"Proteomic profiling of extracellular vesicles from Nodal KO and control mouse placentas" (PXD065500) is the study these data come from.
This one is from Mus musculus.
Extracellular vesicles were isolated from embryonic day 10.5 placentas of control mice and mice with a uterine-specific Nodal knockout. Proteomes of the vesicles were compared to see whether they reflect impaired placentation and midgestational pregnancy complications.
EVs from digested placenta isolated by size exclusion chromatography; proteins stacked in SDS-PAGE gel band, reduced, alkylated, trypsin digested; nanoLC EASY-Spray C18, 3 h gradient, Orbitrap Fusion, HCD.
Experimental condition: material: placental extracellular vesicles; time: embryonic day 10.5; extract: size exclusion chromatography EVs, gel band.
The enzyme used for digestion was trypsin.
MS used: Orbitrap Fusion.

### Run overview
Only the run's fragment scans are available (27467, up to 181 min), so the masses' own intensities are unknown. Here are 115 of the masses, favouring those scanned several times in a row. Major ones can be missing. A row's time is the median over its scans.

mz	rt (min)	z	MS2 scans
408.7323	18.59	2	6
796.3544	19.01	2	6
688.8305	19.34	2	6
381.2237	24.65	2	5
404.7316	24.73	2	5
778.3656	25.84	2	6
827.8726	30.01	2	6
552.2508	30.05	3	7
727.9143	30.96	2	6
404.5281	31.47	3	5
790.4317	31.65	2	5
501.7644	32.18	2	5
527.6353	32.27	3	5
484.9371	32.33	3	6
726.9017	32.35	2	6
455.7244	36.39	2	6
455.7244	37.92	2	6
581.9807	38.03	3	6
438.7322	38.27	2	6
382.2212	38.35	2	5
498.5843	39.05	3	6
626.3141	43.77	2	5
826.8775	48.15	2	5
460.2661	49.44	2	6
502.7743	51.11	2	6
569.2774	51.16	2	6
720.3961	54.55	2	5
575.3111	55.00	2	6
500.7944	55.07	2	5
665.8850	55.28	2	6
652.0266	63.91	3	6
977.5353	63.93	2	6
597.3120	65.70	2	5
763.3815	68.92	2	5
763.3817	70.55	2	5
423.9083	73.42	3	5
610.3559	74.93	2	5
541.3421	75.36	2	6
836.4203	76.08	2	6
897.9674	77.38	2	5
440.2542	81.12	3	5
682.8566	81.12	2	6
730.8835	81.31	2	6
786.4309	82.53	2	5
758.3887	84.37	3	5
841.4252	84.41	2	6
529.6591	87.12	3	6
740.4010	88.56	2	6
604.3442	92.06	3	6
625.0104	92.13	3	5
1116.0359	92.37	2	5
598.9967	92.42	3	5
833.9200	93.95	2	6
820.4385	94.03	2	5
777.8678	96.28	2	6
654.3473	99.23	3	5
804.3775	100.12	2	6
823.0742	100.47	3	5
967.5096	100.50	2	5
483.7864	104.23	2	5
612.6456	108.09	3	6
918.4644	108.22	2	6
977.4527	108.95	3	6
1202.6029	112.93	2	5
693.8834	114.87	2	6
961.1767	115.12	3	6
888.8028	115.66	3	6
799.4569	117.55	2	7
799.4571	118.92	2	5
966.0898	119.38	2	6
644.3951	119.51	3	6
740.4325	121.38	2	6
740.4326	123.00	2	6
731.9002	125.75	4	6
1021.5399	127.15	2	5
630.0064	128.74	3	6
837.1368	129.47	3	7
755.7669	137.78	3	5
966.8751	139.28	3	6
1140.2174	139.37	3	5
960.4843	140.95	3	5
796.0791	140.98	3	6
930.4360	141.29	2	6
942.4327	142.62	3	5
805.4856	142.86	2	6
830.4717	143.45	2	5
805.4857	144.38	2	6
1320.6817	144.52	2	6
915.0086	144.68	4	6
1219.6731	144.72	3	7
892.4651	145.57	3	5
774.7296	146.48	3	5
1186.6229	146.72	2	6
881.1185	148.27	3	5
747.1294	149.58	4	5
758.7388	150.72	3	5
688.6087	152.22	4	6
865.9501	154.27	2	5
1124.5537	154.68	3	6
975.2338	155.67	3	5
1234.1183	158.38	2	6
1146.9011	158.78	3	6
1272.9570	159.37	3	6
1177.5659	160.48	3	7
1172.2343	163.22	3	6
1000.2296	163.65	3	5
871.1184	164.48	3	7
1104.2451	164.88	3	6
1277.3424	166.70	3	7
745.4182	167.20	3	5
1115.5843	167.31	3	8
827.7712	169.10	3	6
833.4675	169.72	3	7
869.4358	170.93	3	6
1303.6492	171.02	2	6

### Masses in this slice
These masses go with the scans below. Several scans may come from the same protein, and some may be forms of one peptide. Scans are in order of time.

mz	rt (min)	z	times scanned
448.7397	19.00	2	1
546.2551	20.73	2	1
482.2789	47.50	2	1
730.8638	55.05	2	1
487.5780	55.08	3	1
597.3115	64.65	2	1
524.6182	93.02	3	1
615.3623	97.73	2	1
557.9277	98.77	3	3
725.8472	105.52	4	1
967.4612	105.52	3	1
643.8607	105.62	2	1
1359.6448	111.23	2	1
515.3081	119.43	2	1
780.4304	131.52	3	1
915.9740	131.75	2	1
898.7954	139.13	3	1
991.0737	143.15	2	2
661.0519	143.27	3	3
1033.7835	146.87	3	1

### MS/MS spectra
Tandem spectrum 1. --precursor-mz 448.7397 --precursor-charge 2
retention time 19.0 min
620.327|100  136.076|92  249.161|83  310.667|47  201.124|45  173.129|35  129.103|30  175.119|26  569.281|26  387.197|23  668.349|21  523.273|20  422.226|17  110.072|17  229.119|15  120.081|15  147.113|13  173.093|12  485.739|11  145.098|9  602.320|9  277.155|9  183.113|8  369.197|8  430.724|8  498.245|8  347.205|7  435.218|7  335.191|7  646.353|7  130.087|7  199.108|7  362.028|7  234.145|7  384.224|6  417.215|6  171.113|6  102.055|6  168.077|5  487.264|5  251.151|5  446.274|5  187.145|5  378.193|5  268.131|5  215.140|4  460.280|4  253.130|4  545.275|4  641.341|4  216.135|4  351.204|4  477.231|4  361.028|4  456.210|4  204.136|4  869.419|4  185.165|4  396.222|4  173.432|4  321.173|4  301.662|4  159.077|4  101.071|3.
Matches:
- YLPTSTSK: very strong, 99%
From: Vascular endothelial growth factor receptor 1 (Flt1, P35969)
Assigned peaks:
129.103,y1-H2O
130.087,y1-NH3
136.076,immonium Y
147.113,y1
171.113,internal-PT-CO
199.108,internal-PT
216.135,y2-H2O
234.145,y2
249.161,a2
277.155,b2
301.662,y6-H2O 2+
310.667,y6 2+
335.191,y3
422.226,y4
523.273,y5
602.320,y6-H2O
620.327,y6

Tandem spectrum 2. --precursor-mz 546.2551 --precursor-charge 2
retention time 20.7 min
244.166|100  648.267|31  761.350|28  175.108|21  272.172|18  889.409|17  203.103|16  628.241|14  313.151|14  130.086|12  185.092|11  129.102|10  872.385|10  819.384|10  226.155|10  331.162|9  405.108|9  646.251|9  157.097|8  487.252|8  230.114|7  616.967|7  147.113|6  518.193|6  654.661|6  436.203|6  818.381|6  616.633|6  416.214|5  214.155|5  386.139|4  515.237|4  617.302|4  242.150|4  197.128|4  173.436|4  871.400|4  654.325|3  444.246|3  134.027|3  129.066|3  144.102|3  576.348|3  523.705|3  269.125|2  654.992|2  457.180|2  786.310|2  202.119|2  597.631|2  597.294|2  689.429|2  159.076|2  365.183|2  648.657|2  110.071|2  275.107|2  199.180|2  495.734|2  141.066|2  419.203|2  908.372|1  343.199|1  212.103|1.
Matches:
- TTQIC[+58.0055]AGDPK: strong, 90%
From: Granzyme G (Gzmg, P13366)
Assigned peaks:
129.066,internal-AG
129.102,y1-H2O
130.086,y1-NH3
147.113,y1
175.108,a2
185.092,b2-H2O
202.119,internal-TQ-CO
203.103,b2
212.103,internal-TQ-H2O
214.155,internal-QI-CO
226.155,y2-H2O
230.114,internal-TQ
242.150,internal-QI
244.166,y2
275.107,internal-IC[+58.0055]
313.151,b3-H2O
331.162,b3
343.199,internal-TQI
405.108,internal-C[+58.0055]AGD
416.214,y4
436.203,y8-H2O 2+
444.246,b4
487.252,y5
495.734,y9 2+
648.267,y6
761.350,y7
871.400,y8-H2O
872.385,y8-NH3
889.409,y8

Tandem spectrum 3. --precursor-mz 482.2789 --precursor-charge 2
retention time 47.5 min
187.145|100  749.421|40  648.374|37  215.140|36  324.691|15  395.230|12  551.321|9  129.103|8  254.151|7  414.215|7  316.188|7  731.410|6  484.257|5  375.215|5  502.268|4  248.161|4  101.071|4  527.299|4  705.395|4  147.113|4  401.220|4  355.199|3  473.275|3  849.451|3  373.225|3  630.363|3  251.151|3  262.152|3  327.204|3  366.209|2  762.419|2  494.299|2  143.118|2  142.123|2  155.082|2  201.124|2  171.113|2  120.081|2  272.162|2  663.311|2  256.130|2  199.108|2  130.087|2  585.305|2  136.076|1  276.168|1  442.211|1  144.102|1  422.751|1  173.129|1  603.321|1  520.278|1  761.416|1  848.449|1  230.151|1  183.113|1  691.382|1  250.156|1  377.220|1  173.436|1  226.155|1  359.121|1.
Matches:
- TITPGVFTK: very strong, 99%
From: Granzyme G (Gzmg, P13366)
Assigned peaks:
120.081,immonium F
129.103,y1-H2O
130.087,y1-NH3
147.113,y1
155.082,internal-PG
171.113,internal-TP-CO
187.145,a2
199.108,internal-TP
215.140,b2
230.151,y2-H2O
248.161,y2
254.151,internal-PGV
256.130,internal-TPG
316.188,b3
324.691,y6 2+
355.199,internal-TPGV
366.209,y7-H2O 2+
375.215,y7 2+
377.220,y3-H2O
395.230,y3
401.220,internal-PGVF
422.751,y8-H2O 2+
473.275,prec-H2O 2+
494.299,y4
502.268,internal-PGVFT
551.321,y5
630.363,y6-H2O
648.374,y6
731.410,y7-H2O
749.421,y7

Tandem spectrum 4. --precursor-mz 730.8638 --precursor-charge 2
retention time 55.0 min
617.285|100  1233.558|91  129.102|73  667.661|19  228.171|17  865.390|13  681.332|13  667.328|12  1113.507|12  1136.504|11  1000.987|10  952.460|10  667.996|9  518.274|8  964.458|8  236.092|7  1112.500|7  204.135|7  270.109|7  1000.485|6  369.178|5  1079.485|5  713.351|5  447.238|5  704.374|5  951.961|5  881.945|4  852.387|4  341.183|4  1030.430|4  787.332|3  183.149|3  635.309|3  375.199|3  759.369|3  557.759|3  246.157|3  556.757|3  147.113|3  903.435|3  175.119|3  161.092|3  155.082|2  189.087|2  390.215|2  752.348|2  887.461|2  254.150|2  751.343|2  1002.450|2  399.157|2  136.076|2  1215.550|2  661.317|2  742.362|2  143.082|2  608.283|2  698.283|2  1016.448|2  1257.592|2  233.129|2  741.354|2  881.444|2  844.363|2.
Matches:
- VKPGDVC[+58.0055]SVAGWGK: strong, 90%
From: Granzyme G (Gzmg, P13366)
Assigned peaks:
129.102,y1-H2O
147.113,y1
155.082,internal-PG
204.135,y2
228.171,b2
270.109,internal-PGD
369.178,internal-PGDV
390.215,y3
447.238,y4
518.274,y5
608.283,y12-H2O 2+
617.285,y12 2+
681.332,y13 2+
704.374,y7
865.390,y8
964.458,y9
1079.485,y10
1136.504,y11
1215.550,y12-H2O
1233.558,y12
1257.592,b12

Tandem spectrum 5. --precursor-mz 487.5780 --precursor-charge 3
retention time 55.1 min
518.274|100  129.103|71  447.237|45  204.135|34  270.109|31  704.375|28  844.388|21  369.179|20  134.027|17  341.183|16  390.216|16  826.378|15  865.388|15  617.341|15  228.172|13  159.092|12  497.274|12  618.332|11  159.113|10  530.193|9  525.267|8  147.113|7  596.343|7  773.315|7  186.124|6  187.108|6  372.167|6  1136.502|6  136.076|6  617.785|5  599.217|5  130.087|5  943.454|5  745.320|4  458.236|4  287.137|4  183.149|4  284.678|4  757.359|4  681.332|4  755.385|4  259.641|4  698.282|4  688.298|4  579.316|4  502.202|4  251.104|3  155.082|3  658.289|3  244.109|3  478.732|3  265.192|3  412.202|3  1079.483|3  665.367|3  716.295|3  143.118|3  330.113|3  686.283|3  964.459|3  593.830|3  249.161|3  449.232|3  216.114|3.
Same neutral mass as scan 4, at another charge and at about the same time. Shared peaks include that scan's y4, y5, y7, y8, y9, y10, y11 and y13 2+.
Matches:
- VKPGDVC[+58.0055]SVAGWGK: strong, 90%
From: Granzyme G (Gzmg, P13366)
Assigned peaks:
129.103,y1-H2O
130.087,y1-NH3
147.113,y1
155.082,internal-PG
159.092,immonium W
186.124,y2-H2O
187.108,y2-NH3
204.135,y2
216.114,internal-GW-CO
228.172,b2
244.109,internal-GW
259.641,y5 2+
270.109,internal-PGD
369.179,internal-PGDV
372.167,internal-AGWG
390.216,y3
447.237,y4
497.274,b5
518.274,y5
530.193,internal-PGDVC[+58.0055]
579.316,b6-NH3
596.343,b6
617.341,y6
681.332,y13 2+
704.375,y7
757.359,b7
826.378,b8-H2O
844.388,b8
865.388,y8
943.454,b9
964.459,y9
1079.483,y10
1136.502,y11

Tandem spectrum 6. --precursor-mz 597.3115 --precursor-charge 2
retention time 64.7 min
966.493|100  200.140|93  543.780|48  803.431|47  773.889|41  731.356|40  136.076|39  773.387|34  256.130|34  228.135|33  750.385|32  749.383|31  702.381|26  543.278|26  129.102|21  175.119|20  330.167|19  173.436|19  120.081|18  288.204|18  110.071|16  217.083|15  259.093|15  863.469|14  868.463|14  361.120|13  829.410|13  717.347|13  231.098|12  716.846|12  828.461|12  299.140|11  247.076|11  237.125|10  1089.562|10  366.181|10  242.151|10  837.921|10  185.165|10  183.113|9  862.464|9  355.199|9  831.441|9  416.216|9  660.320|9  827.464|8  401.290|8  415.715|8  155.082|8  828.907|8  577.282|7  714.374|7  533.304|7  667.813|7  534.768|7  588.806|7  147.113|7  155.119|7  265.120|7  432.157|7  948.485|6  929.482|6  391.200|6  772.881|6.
Matches:
- NIYTGEDILR: strong, 90%
From: Vascular endothelial growth factor receptor 1 (Flt1, P35969)
Assigned peaks:
136.076,immonium Y
175.119,y1
200.140,a2
228.135,b2
288.204,y2
391.200,b3
401.290,y3
588.806,prec-NH3 2+
702.381,y6
803.431,y7
948.485,y8-H2O
966.493,y8

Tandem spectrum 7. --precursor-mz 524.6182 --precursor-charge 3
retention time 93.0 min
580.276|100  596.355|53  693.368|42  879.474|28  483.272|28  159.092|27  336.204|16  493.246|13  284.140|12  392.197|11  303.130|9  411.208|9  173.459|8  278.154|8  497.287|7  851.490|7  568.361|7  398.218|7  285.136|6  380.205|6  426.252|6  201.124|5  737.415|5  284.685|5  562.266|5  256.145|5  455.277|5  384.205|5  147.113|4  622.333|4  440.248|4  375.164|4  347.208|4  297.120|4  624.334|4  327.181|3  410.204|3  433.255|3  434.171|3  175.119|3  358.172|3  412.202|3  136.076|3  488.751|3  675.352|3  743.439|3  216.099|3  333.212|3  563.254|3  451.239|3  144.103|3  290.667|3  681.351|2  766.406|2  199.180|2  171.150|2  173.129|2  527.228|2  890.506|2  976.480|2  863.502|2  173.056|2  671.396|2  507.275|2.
Matches:
- VVHFLPWISTNMK: very strong, 99%
From: Granzyme G (Gzmg, P13366)
Assigned peaks:
147.113,y1
159.092,immonium W
171.150,a2
173.129,internal-IS-CO
201.124,internal-IS
216.099,internal-TN
256.145,internal-PW-CO
278.154,y2
284.140,internal-PW
285.136,internal-HF
303.130,internal-STN
336.204,b3
347.208,b6 2+
384.205,internal-VHF
392.197,y3
398.218,internal-HFL
434.171,internal-STNM
440.248,b7 2+
455.277,a4
483.272,b4
488.751,y8 2+
493.246,y4
497.287,internal-VHFL
562.266,y5-H2O
563.254,y5-NH3
568.361,a5
580.276,y5
596.355,b5
675.352,y6-H2O

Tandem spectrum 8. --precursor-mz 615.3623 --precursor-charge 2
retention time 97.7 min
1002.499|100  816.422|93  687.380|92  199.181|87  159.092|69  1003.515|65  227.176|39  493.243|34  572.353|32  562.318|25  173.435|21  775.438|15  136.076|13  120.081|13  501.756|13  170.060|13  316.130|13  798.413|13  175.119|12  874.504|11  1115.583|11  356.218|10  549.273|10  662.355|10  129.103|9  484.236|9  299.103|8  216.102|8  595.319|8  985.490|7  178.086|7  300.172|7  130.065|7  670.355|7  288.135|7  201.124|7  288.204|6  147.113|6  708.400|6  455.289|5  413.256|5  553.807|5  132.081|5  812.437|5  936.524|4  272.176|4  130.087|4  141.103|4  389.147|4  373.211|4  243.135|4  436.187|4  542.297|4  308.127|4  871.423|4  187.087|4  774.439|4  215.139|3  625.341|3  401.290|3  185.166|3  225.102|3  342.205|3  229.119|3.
Matches:
- LLEVIILQC[+58.0055]K: strong, 90%
From: Importin-7 (Ipo7, Q9EPL8) (or a close relative)
Assigned peaks:
129.103,y1-H2O
130.087,y1-NH3
147.113,y1
199.181,a2
227.176,b2
308.127,y2
342.205,internal-LEV
356.218,b3
436.187,y3
455.289,b4
549.273,y4
662.355,y5
775.438,y6
874.504,y7

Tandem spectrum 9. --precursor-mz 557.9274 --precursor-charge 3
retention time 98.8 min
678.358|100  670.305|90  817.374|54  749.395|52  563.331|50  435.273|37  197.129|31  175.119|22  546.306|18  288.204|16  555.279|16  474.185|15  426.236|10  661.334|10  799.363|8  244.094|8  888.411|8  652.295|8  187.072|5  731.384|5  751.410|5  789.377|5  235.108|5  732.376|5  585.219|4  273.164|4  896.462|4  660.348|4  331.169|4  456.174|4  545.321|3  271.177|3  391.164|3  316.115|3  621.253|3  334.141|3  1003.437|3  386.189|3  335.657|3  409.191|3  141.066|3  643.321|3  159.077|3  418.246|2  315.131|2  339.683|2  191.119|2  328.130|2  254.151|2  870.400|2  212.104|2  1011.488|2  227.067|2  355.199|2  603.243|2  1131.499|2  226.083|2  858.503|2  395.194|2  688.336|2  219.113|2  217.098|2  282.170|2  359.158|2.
Matches:
- GEEDDLTPHDKM[Oxidation]LR: strong, 90%
From: Metal regulatory transcription factor 1 (Mtf1, Q07243)
Assigned peaks:
159.077,a2
175.119,y1
187.072,b2
271.177,y2-NH3
282.170,y4 2+
288.204,y2
316.115,b3
331.169,y5-NH3 2+
339.683,y5 2+
391.164,internal-DKM[Oxidation]
545.321,y4-H2O
546.306,y4-NH3
563.331,y4
660.348,y5-H2O
661.334,y5-NH3
678.358,y5
799.363,y13-NH3 2+

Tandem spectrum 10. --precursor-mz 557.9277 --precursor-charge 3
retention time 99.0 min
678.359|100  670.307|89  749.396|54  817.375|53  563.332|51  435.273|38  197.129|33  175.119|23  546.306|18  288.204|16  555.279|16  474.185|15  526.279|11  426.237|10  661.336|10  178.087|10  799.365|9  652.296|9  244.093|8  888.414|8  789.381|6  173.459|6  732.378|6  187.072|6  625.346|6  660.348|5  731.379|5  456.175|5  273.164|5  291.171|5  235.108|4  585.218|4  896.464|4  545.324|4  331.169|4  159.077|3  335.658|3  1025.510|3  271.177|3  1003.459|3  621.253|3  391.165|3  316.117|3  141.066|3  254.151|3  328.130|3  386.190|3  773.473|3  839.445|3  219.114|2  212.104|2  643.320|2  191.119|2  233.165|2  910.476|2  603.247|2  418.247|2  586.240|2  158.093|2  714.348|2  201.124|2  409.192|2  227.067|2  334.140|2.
Same precursor as scan 9 and at about the same time. Recurring here: scan 9's b2, b3, y1, y2, y4 and y5.
Matches:
- GEEDDLTPHDKM[Oxidation]LR: strong, 90%
From: Metal regulatory transcription factor 1 (Mtf1, Q07243)
Assigned peaks:
158.093,y1-NH3
159.077,a2
175.119,y1
187.072,b2
271.177,y2-NH3
288.204,y2
316.117,b3
331.169,y5-NH3 2+
391.165,internal-DKM[Oxidation]
545.324,y4-H2O
546.306,y4-NH3
563.332,y4
660.348,y5-H2O
661.336,y5-NH3
678.359,y5
799.365,y13-NH3 2+

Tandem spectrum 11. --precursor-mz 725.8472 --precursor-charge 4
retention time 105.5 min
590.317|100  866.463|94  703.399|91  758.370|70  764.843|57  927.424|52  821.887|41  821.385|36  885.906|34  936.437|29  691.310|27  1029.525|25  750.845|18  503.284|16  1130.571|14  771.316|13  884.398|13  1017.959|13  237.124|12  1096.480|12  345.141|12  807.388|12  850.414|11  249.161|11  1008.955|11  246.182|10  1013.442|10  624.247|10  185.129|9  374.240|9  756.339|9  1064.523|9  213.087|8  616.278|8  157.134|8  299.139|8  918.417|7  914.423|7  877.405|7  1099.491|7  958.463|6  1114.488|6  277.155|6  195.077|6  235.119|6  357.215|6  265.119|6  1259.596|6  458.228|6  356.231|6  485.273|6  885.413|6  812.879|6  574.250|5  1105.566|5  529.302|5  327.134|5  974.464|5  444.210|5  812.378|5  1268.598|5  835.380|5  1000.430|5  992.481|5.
Matches:
- LATDKNDPHLC[+58.0055]DFIETYYLSEQVK: strong, 90%
From: Ferritin heavy chain (Fth1, P09528)
Assigned peaks:
157.134,a2
185.129,b2
213.087,internal-DP
235.119,internal-PH
237.124,internal-TY-CO
246.182,y2
249.161,internal-YL-CO
265.119,internal-TY
277.155,internal-YL
299.139,internal-YY-CO
327.134,internal-YY
345.141,internal-SEQ
356.231,y3-H2O
357.215,y3-NH3
374.240,y3
444.210,internal-SEQV
458.228,internal-LSEQ
485.273,y4-H2O
503.284,y4
529.302,b5
590.317,y5
624.247,internal-PHLC[+58.0055]D
691.310,b12 2+
703.399,y6
758.370,b7
764.843,b13 2+
771.316,internal-PHLC[+58.0055]DF
812.378,b14-H2O 2+
812.879,b14-NH3 2+
821.385,b14 2+
821.887,b14 2+ isotope
866.463,y7
885.906,b15 2+
927.424,b16-H2O 2+
936.437,b16 2+
974.464,b9-H2O
992.481,b9
1008.955,b17-H2O 2+
1017.959,b17 2+
1029.525,y8
1099.491,b18 2+
1105.566,b10
1130.571,y9

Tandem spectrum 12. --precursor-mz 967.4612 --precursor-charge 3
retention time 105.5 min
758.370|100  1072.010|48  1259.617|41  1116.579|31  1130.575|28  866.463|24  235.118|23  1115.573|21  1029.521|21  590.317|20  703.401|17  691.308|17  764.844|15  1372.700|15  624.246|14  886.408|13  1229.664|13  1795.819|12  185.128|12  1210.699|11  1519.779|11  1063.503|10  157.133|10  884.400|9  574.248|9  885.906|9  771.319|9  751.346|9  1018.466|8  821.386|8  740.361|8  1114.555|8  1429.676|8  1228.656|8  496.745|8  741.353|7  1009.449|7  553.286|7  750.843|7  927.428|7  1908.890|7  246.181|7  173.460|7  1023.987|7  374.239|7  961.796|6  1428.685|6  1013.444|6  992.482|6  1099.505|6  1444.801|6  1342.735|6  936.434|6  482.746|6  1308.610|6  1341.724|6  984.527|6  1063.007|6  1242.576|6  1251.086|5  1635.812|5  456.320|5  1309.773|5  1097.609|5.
Same neutral mass as scan 11, at another charge and at about the same time. Recurring here: that scan's b18 2+, y2, y3, y5, y6, y7, y8 and y9.
Matches:
- LATDKNDPHLC[+58.0055]DFIETYYLSEQVK: strong, 90%
From: Ferritin heavy chain (Fth1, P09528)
Assigned peaks:
157.133,a2
185.128,b2
235.118,internal-PH
246.181,y2
374.239,y3
496.745,b9 2+
553.286,b10 2+
590.317,y5
624.246,internal-PHLC[+58.0055]D
691.308,b12 2+
703.401,y6
740.361,b7-H2O
741.353,b7-H2O isotope
758.370,b7
764.844,b13 2+
771.319,internal-PHLC[+58.0055]DF
821.386,b14 2+
866.463,y7
885.906,b15 2+
886.408,b15 2+ isotope
927.428,b16-H2O 2+
936.434,b16 2+
961.796,prec-NH3 3+
992.482,b9
1009.449,b17-NH3 2+
1029.521,y8
1063.007,y17-H2O 2+
1063.503,y17-NH3 2+
1072.010,y17 2+
1099.505,b18 2+
1130.575,y9
1259.617,y10
1372.700,y11
1519.779,y12
1795.819,y14
1908.890,y15

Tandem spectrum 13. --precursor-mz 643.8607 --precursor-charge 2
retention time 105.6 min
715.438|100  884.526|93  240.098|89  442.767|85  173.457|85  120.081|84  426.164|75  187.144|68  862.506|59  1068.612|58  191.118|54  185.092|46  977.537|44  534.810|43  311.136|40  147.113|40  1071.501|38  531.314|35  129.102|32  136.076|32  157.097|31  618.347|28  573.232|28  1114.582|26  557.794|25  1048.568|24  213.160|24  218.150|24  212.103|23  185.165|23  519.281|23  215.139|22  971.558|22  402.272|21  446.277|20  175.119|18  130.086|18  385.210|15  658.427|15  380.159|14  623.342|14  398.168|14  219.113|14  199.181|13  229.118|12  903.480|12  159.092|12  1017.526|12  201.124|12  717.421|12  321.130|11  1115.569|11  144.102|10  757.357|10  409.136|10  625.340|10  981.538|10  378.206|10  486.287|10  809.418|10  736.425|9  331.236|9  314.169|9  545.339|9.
Matches:
- AFPSPEIVWLK: very strong, 99%
From: Vascular endothelial growth factor receptor 1 (Flt1, P35969)
Assigned peaks:
120.081,immonium F
129.102,y1-H2O
130.086,y1-NH3
147.113,y1
159.092,immonium W
191.118,a2
219.113,b2
442.767,y7 2+
446.277,y3
486.287,y8 2+
534.810,y9 2+
623.342,internal-PSPEIV
625.340,internal-PEIVW
658.427,y5
884.526,y7
971.558,y8
1068.612,y9
Further peaks fit a co-eluting peptide: LVLYTILPNGEVVGDTVK, charge 3, m/z 644.04; its peaks: b2 213.160, y5 519.281, y6 618.347, y7 717.421, y9 903.480, y10 1017.526, y11 1114.582

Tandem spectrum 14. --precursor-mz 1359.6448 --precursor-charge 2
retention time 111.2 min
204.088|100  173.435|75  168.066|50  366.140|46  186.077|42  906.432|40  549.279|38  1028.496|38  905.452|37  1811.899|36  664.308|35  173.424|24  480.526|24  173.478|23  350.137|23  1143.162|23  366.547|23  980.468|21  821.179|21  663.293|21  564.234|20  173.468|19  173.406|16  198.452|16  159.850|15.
Matches:
- GEYVDVPFPNQYQYIAAVDYNPR: strong, 90%
From: Adhesion G protein-coupled receptor L2 (Adgrl2, Q8JZZ7)
Assigned peaks:
350.137,b3
549.279,y4
564.234,b5
663.293,b6
664.308,y5
905.452,y8
906.432,y15 2+
1028.496,y17 2+
1811.899,y15

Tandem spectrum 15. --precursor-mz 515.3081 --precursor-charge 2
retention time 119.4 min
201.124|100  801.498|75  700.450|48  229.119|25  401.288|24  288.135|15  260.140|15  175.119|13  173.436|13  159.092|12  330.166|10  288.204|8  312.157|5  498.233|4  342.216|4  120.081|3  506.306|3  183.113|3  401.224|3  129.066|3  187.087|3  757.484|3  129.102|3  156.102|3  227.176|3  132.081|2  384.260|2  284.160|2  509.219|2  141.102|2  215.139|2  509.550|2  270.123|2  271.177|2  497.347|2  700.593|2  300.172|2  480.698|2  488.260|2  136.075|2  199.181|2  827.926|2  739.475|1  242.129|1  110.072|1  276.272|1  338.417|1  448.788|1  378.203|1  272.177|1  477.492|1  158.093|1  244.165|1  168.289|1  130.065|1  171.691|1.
Matches:
- DITWILLR: very strong, 99%
From: Vascular endothelial growth factor receptor 1 (Flt1, P35969)
Assigned peaks:
158.093,y1-NH3
159.092,immonium W
175.119,y1
199.181,internal-IL-CO
201.124,a2
215.139,internal-IT
227.176,internal-IL
229.119,b2
260.140,internal-TW-CO
270.123,internal-TW-H2O
271.177,y2-NH3
272.177,internal-WI-CO
288.135,internal-TW
288.204,y2
300.172,internal-WI
312.157,b3-H2O
330.166,b3
342.216,y5-NH3 2+
384.260,y3-NH3
401.224,internal-ITW
401.288,y3
448.788,y7-H2O 2+
497.347,y4-NH3
498.233,b4-H2O
506.306,prec-H2O 2+
700.450,y5
801.498,y6

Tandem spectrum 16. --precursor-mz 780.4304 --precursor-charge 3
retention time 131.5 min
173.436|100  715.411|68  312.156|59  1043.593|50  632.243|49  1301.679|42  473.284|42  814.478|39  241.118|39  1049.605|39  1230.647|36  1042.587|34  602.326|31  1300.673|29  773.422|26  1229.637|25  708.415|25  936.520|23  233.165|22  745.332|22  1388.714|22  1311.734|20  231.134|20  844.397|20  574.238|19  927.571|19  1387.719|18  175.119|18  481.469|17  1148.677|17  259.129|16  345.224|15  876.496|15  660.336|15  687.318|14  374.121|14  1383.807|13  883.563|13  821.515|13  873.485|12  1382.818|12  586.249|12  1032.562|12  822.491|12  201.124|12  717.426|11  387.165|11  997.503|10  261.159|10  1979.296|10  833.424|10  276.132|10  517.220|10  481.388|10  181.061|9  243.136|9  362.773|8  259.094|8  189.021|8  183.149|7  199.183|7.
Matches:
- IFQEAPSALAYVLDISPVLHR: very strong, 99%
From: Membrane progestin receptor alpha (Paqr7, Q80ZE4)
Assigned peaks:
175.119,y1
233.165,a2
261.159,b2
708.415,y6
936.520,y8
1032.562,y9-NH3
1049.605,y9
1148.677,y10
1311.734,y11

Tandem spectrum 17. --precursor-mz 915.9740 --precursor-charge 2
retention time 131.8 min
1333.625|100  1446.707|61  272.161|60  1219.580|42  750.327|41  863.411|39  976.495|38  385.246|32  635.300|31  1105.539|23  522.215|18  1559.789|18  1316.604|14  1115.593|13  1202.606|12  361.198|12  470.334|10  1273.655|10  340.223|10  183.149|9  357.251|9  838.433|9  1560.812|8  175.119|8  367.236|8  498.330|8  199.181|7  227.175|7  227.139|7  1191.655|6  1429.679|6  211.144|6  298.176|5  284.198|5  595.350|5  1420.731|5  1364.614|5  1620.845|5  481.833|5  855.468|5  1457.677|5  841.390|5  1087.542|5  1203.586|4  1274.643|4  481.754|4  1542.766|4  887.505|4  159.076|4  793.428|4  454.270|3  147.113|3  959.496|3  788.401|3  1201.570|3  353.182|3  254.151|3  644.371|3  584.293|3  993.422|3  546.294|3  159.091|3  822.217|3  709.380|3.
Matches:
- TGILLNNELLDLC[+58.0055]WR: strong, 90%
From: Glutathione hydrolase 5 proenzyme (Ggt5, Q9Z2A9)
Assigned peaks:
159.076,b2
159.091,immonium W
175.119,y1
199.181,internal-IL-CO
227.175,internal-IL
254.151,b3-H2O
272.161,b3
284.198,internal-GIL
357.251,a4
361.198,y2
367.236,b4-H2O
385.246,b4
470.334,a5
498.330,b5
522.215,y3
595.350,b6-NH3
635.300,y4
750.327,y5
838.433,b8-NH3
855.468,b8
863.411,y6
976.495,y7
1105.539,y8
1201.570,y9-H2O
1219.580,y9
1316.604,y10-NH3
1333.625,y10
1429.679,y11-NH3
1446.707,y11
1542.766,y12-NH3
1559.789,y12
1560.812,y12 isotope

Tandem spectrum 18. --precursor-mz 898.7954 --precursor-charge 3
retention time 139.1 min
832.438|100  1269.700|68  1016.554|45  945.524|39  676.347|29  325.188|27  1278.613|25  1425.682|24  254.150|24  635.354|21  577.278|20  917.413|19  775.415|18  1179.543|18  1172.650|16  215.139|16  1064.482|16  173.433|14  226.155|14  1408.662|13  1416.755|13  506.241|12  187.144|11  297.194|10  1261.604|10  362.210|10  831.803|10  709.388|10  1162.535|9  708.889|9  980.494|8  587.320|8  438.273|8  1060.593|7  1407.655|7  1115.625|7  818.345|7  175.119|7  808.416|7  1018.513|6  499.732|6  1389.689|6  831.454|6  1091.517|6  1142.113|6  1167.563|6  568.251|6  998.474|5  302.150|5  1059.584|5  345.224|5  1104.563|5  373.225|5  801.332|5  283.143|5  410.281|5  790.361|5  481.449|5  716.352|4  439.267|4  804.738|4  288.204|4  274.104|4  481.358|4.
Matches:
- TLFPGQGNNSYVFPGVALGVVAC[+58.0055]GLR: strong, 90%
From: NADP-dependent malic enzyme (Me1, P06801)
Assigned peaks:
175.119,y1
187.144,a2
215.139,b2
254.150,internal-PGV
283.143,internal-PGQ
288.204,y2
302.150,internal-FPG
325.188,internal-PGVA
345.224,y3
362.210,b3
438.273,internal-PGVAL
506.241,y4
568.251,internal-PGQGNN
577.278,y5
635.354,y13 2+
676.347,y6
708.889,y14 2+
709.388,y14 2+ isotope
775.415,y7
832.438,y8
945.524,y9
998.474,b10-H2O
1016.554,y10
1115.625,y11
1172.650,y12
1179.543,b11
1261.604,b12-NH3
1269.700,y13
1278.613,b12
1407.655,b13-H2O
1408.662,b13-NH3
1416.755,y14
1425.682,b13

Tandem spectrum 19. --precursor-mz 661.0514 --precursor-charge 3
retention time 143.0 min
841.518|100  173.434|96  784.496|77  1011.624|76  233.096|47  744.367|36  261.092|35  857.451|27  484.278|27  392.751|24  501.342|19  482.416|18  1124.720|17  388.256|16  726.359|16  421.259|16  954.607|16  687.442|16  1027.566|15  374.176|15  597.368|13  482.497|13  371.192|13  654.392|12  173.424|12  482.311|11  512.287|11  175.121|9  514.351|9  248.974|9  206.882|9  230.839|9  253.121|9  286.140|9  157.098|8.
Matches:
- C[+58.0055]VLPSSVIIGLGPSVLGLAK: strong, 90%
From: Protein RRP5 homolog (Pdcd11, Q6NS46)
Assigned peaks:
233.096,a2
261.092,b2
371.192,internal-PSSV
374.176,b3
388.256,y4
392.751,y8 2+
421.259,y9 2+
484.278,internal-PSSVI
501.342,y5
597.368,internal-PSSVII
687.442,y7
726.359,b7-H2O
744.367,b7
784.496,y8
841.518,y9
857.451,b8
954.607,y10
1011.624,y11
1027.566,b10
1124.720,y12

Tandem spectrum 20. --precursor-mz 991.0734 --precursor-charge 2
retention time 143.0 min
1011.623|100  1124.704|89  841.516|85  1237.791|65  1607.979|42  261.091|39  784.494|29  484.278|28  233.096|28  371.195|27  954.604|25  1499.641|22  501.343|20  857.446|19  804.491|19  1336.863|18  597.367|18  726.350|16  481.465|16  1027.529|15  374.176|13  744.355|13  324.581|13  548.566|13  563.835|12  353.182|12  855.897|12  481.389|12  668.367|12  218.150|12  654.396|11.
The same neutral mass as scan 19, in a different charge state and at about the same time. Recurring here: scan 19's b7, b8, y5, y8, y9, y10, y11 and y12.
Matches:
- C[+58.0055]VLPSSVIIGLGPSVLGLAK: strong, 90%
From: Protein RRP5 homolog (Pdcd11, Q6NS46)
Assigned peaks:
218.150,y2
233.096,a2
261.091,b2
371.195,internal-PSSV
374.176,b3
484.278,internal-PSSVI
501.343,y5
597.367,internal-PSSVII
726.350,b7-H2O
744.355,b7
784.494,y8
804.491,y17 2+
841.516,y9
857.446,b8
954.604,y10
1011.623,y11
1124.704,y12
1237.791,y13
1336.863,y14
1607.979,y17

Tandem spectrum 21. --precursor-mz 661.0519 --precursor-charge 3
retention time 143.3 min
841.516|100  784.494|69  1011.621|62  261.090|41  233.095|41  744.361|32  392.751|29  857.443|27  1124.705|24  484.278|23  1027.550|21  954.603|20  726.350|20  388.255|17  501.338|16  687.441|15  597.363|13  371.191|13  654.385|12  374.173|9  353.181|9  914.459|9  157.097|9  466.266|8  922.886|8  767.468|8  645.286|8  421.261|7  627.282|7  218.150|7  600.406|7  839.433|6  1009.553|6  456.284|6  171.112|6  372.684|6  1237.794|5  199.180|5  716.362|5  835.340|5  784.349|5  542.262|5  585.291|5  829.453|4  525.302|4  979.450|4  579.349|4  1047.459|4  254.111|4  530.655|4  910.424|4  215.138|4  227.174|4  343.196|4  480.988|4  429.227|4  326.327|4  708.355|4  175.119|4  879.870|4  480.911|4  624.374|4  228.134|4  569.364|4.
Same precursor as scan 19 and at about the same time. The peaks in common include that scan's y7, y8, y8 2+, y9, y9 2+, y10, y11 and y12.
Matches:
- C[+58.0055]VLPSSVIIGLGPSVLGLAK: strong, 90%
From: Protein RRP5 homolog (Pdcd11, Q6NS46)
Assigned peaks:
171.112,internal-IG
199.180,internal-II-CO
218.150,y2
227.174,internal-II
228.134,internal-GLG
233.095,a2
261.090,b2
371.191,internal-PSSV
374.173,b3
388.255,y4
392.751,y8 2+
421.261,y9 2+
484.278,internal-PSSVI
501.338,y5
597.363,internal-PSSVII
600.406,y6
627.282,b6-H2O
645.286,b6
687.441,y7
716.362,a7
726.350,b7-H2O
744.361,b7
767.468,y8-NH3
784.494,y8
829.453,a8
839.433,b8-H2O
841.516,y9
857.443,b8
954.603,y10
1011.621,y11
1027.550,b10
1124.705,y12
1237.794,y13

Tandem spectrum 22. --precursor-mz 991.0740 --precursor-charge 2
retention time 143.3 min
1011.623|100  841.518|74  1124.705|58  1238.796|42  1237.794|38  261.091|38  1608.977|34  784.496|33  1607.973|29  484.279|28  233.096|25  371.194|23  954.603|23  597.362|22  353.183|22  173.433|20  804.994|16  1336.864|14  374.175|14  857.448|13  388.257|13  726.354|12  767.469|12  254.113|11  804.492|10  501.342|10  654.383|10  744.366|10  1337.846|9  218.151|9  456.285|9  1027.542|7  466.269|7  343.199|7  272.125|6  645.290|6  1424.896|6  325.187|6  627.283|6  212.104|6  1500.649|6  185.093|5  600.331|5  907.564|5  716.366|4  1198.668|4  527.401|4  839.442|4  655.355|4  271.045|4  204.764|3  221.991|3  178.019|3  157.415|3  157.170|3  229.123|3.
Same neutral mass as scan 21, in a different charge state and at about the same time. The peaks in common include that scan's y4, y5, y8, y9, y10, y11, y12 and y13.
Matches:
- C[+58.0055]VLPSSVIIGLGPSVLGLAK: strong, 90%
From: Protein RRP5 homolog (Pdcd11, Q6NS46)
Assigned peaks:
185.093,internal-PS
218.151,y2
233.096,a2
254.113,internal-PSS-H2O
261.091,b2
272.125,internal-PSS
325.187,internal-GLGP
371.194,internal-PSSV
374.175,b3
388.257,y4
484.279,internal-PSSVI
501.342,y5
597.362,internal-PSSVII
627.283,b6-H2O
645.290,b6
716.366,a7
726.354,b7-H2O
744.366,b7
767.469,y8-NH3
784.496,y8
804.492,y17 2+
804.994,y17 2+ isotope
839.442,b8-H2O
841.518,y9
857.448,b8
954.603,y10
1011.623,y11
1124.705,y12
1237.794,y13
1238.796,y13 isotope
1336.864,y14
1337.846,y14 isotope
1607.973,y17
1608.977,y17 isotope

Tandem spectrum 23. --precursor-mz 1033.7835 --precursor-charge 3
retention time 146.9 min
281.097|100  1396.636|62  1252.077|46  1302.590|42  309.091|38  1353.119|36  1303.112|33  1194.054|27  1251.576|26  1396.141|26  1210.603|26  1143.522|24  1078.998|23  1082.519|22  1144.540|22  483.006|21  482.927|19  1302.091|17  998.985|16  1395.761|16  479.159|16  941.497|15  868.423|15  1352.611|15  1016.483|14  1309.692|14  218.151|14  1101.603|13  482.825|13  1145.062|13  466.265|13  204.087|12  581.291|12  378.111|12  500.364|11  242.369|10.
Matches:
- C[+58.0055]FSTTDTEC[+58.0055]DLTDEIVKDVTWAYEAK: strong, 90%
From: Tissue factor (F3, P20352)
Assigned peaks:
218.151,y2
281.097,a2
309.091,b2
378.111,b3-H2O
479.159,b4-H2O
581.291,y5
868.423,y7
1078.998,y18 2+
1082.519,y9
1143.522,y19 2+
1194.054,y20 2+
1210.603,y10
1251.576,y21 2+
1252.077,y21 2+ isotope
1302.091,y22 2+
1302.590,y22 2+ isotope
1303.112,y22 2+ 2nd isotope
1309.692,y11
1352.611,y23 2+
1353.119,y23 2+ isotope
1396.141,y24 2+
1396.636,y24 2+ isotope

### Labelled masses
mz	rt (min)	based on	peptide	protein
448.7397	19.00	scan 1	YLPTSTSK	Flt1
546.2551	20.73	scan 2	TTQIC[+58.0055]AGDPK	Gzmg
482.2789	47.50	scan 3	TITPGVFTK	Gzmg
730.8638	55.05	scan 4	VKPGDVC[+58.0055]SVAGWGK	Gzmg
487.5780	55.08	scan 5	VKPGDVC[+58.0055]SVAGWGK	Gzmg
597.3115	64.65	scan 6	NIYTGEDILR	Flt1
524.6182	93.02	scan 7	VVHFLPWISTNMK	Gzmg
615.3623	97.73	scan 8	LLEVIILQC[+58.0055]K	Ipo7 (or a close relative)
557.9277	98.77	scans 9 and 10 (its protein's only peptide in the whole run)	GEEDDLTPHDKM[Oxidation]LR	Mtf1 (rests on one peptide)
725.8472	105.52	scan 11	LATDKNDPHLC[+58.0055]DFIETYYLSEQVK	Fth1
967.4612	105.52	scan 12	LATDKNDPHLC[+58.0055]DFIETYYLSEQVK	Fth1
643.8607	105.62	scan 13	AFPSPEIVWLK	Flt1
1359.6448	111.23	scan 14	GEYVDVPFPNQYQYIAAVDYNPR	Adgrl2
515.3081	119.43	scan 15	DITWILLR	Flt1
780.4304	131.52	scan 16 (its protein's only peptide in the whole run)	IFQEAPSALAYVLDISPVLHR	Paqr7 (rests on one peptide)
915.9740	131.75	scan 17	TGILLNNELLDLC[+58.0055]WR	Ggt5
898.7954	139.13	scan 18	TLFPGQGNNSYVFPGVALGVVAC[+58.0055]GLR	Me1
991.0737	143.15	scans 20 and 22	C[+58.0055]VLPSSVIIGLGPSVLGLAK	Pdcd11
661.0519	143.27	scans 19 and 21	C[+58.0055]VLPSSVIIGLGPSVLGLAK	Pdcd11
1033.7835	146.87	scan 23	C[+58.0055]FSTTDTEC[+58.0055]DLTDEIVKDVTWAYEAK	F3

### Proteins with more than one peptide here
- Scans 1, 6, 13 and 15: 4 peptides of Vascular endothelial growth factor receptor 1 (Flt1, P35969). These scans cover residues 110-117, 362-372, 587-594 and 641-650 of its 1333 residues.
- Scans 2, 3, 4, 5 and 7: 4 peptides of Granzyme G (Gzmg, P13366). These scans cover residues 137-150, 185-194 and 225-246 of its 248 residues.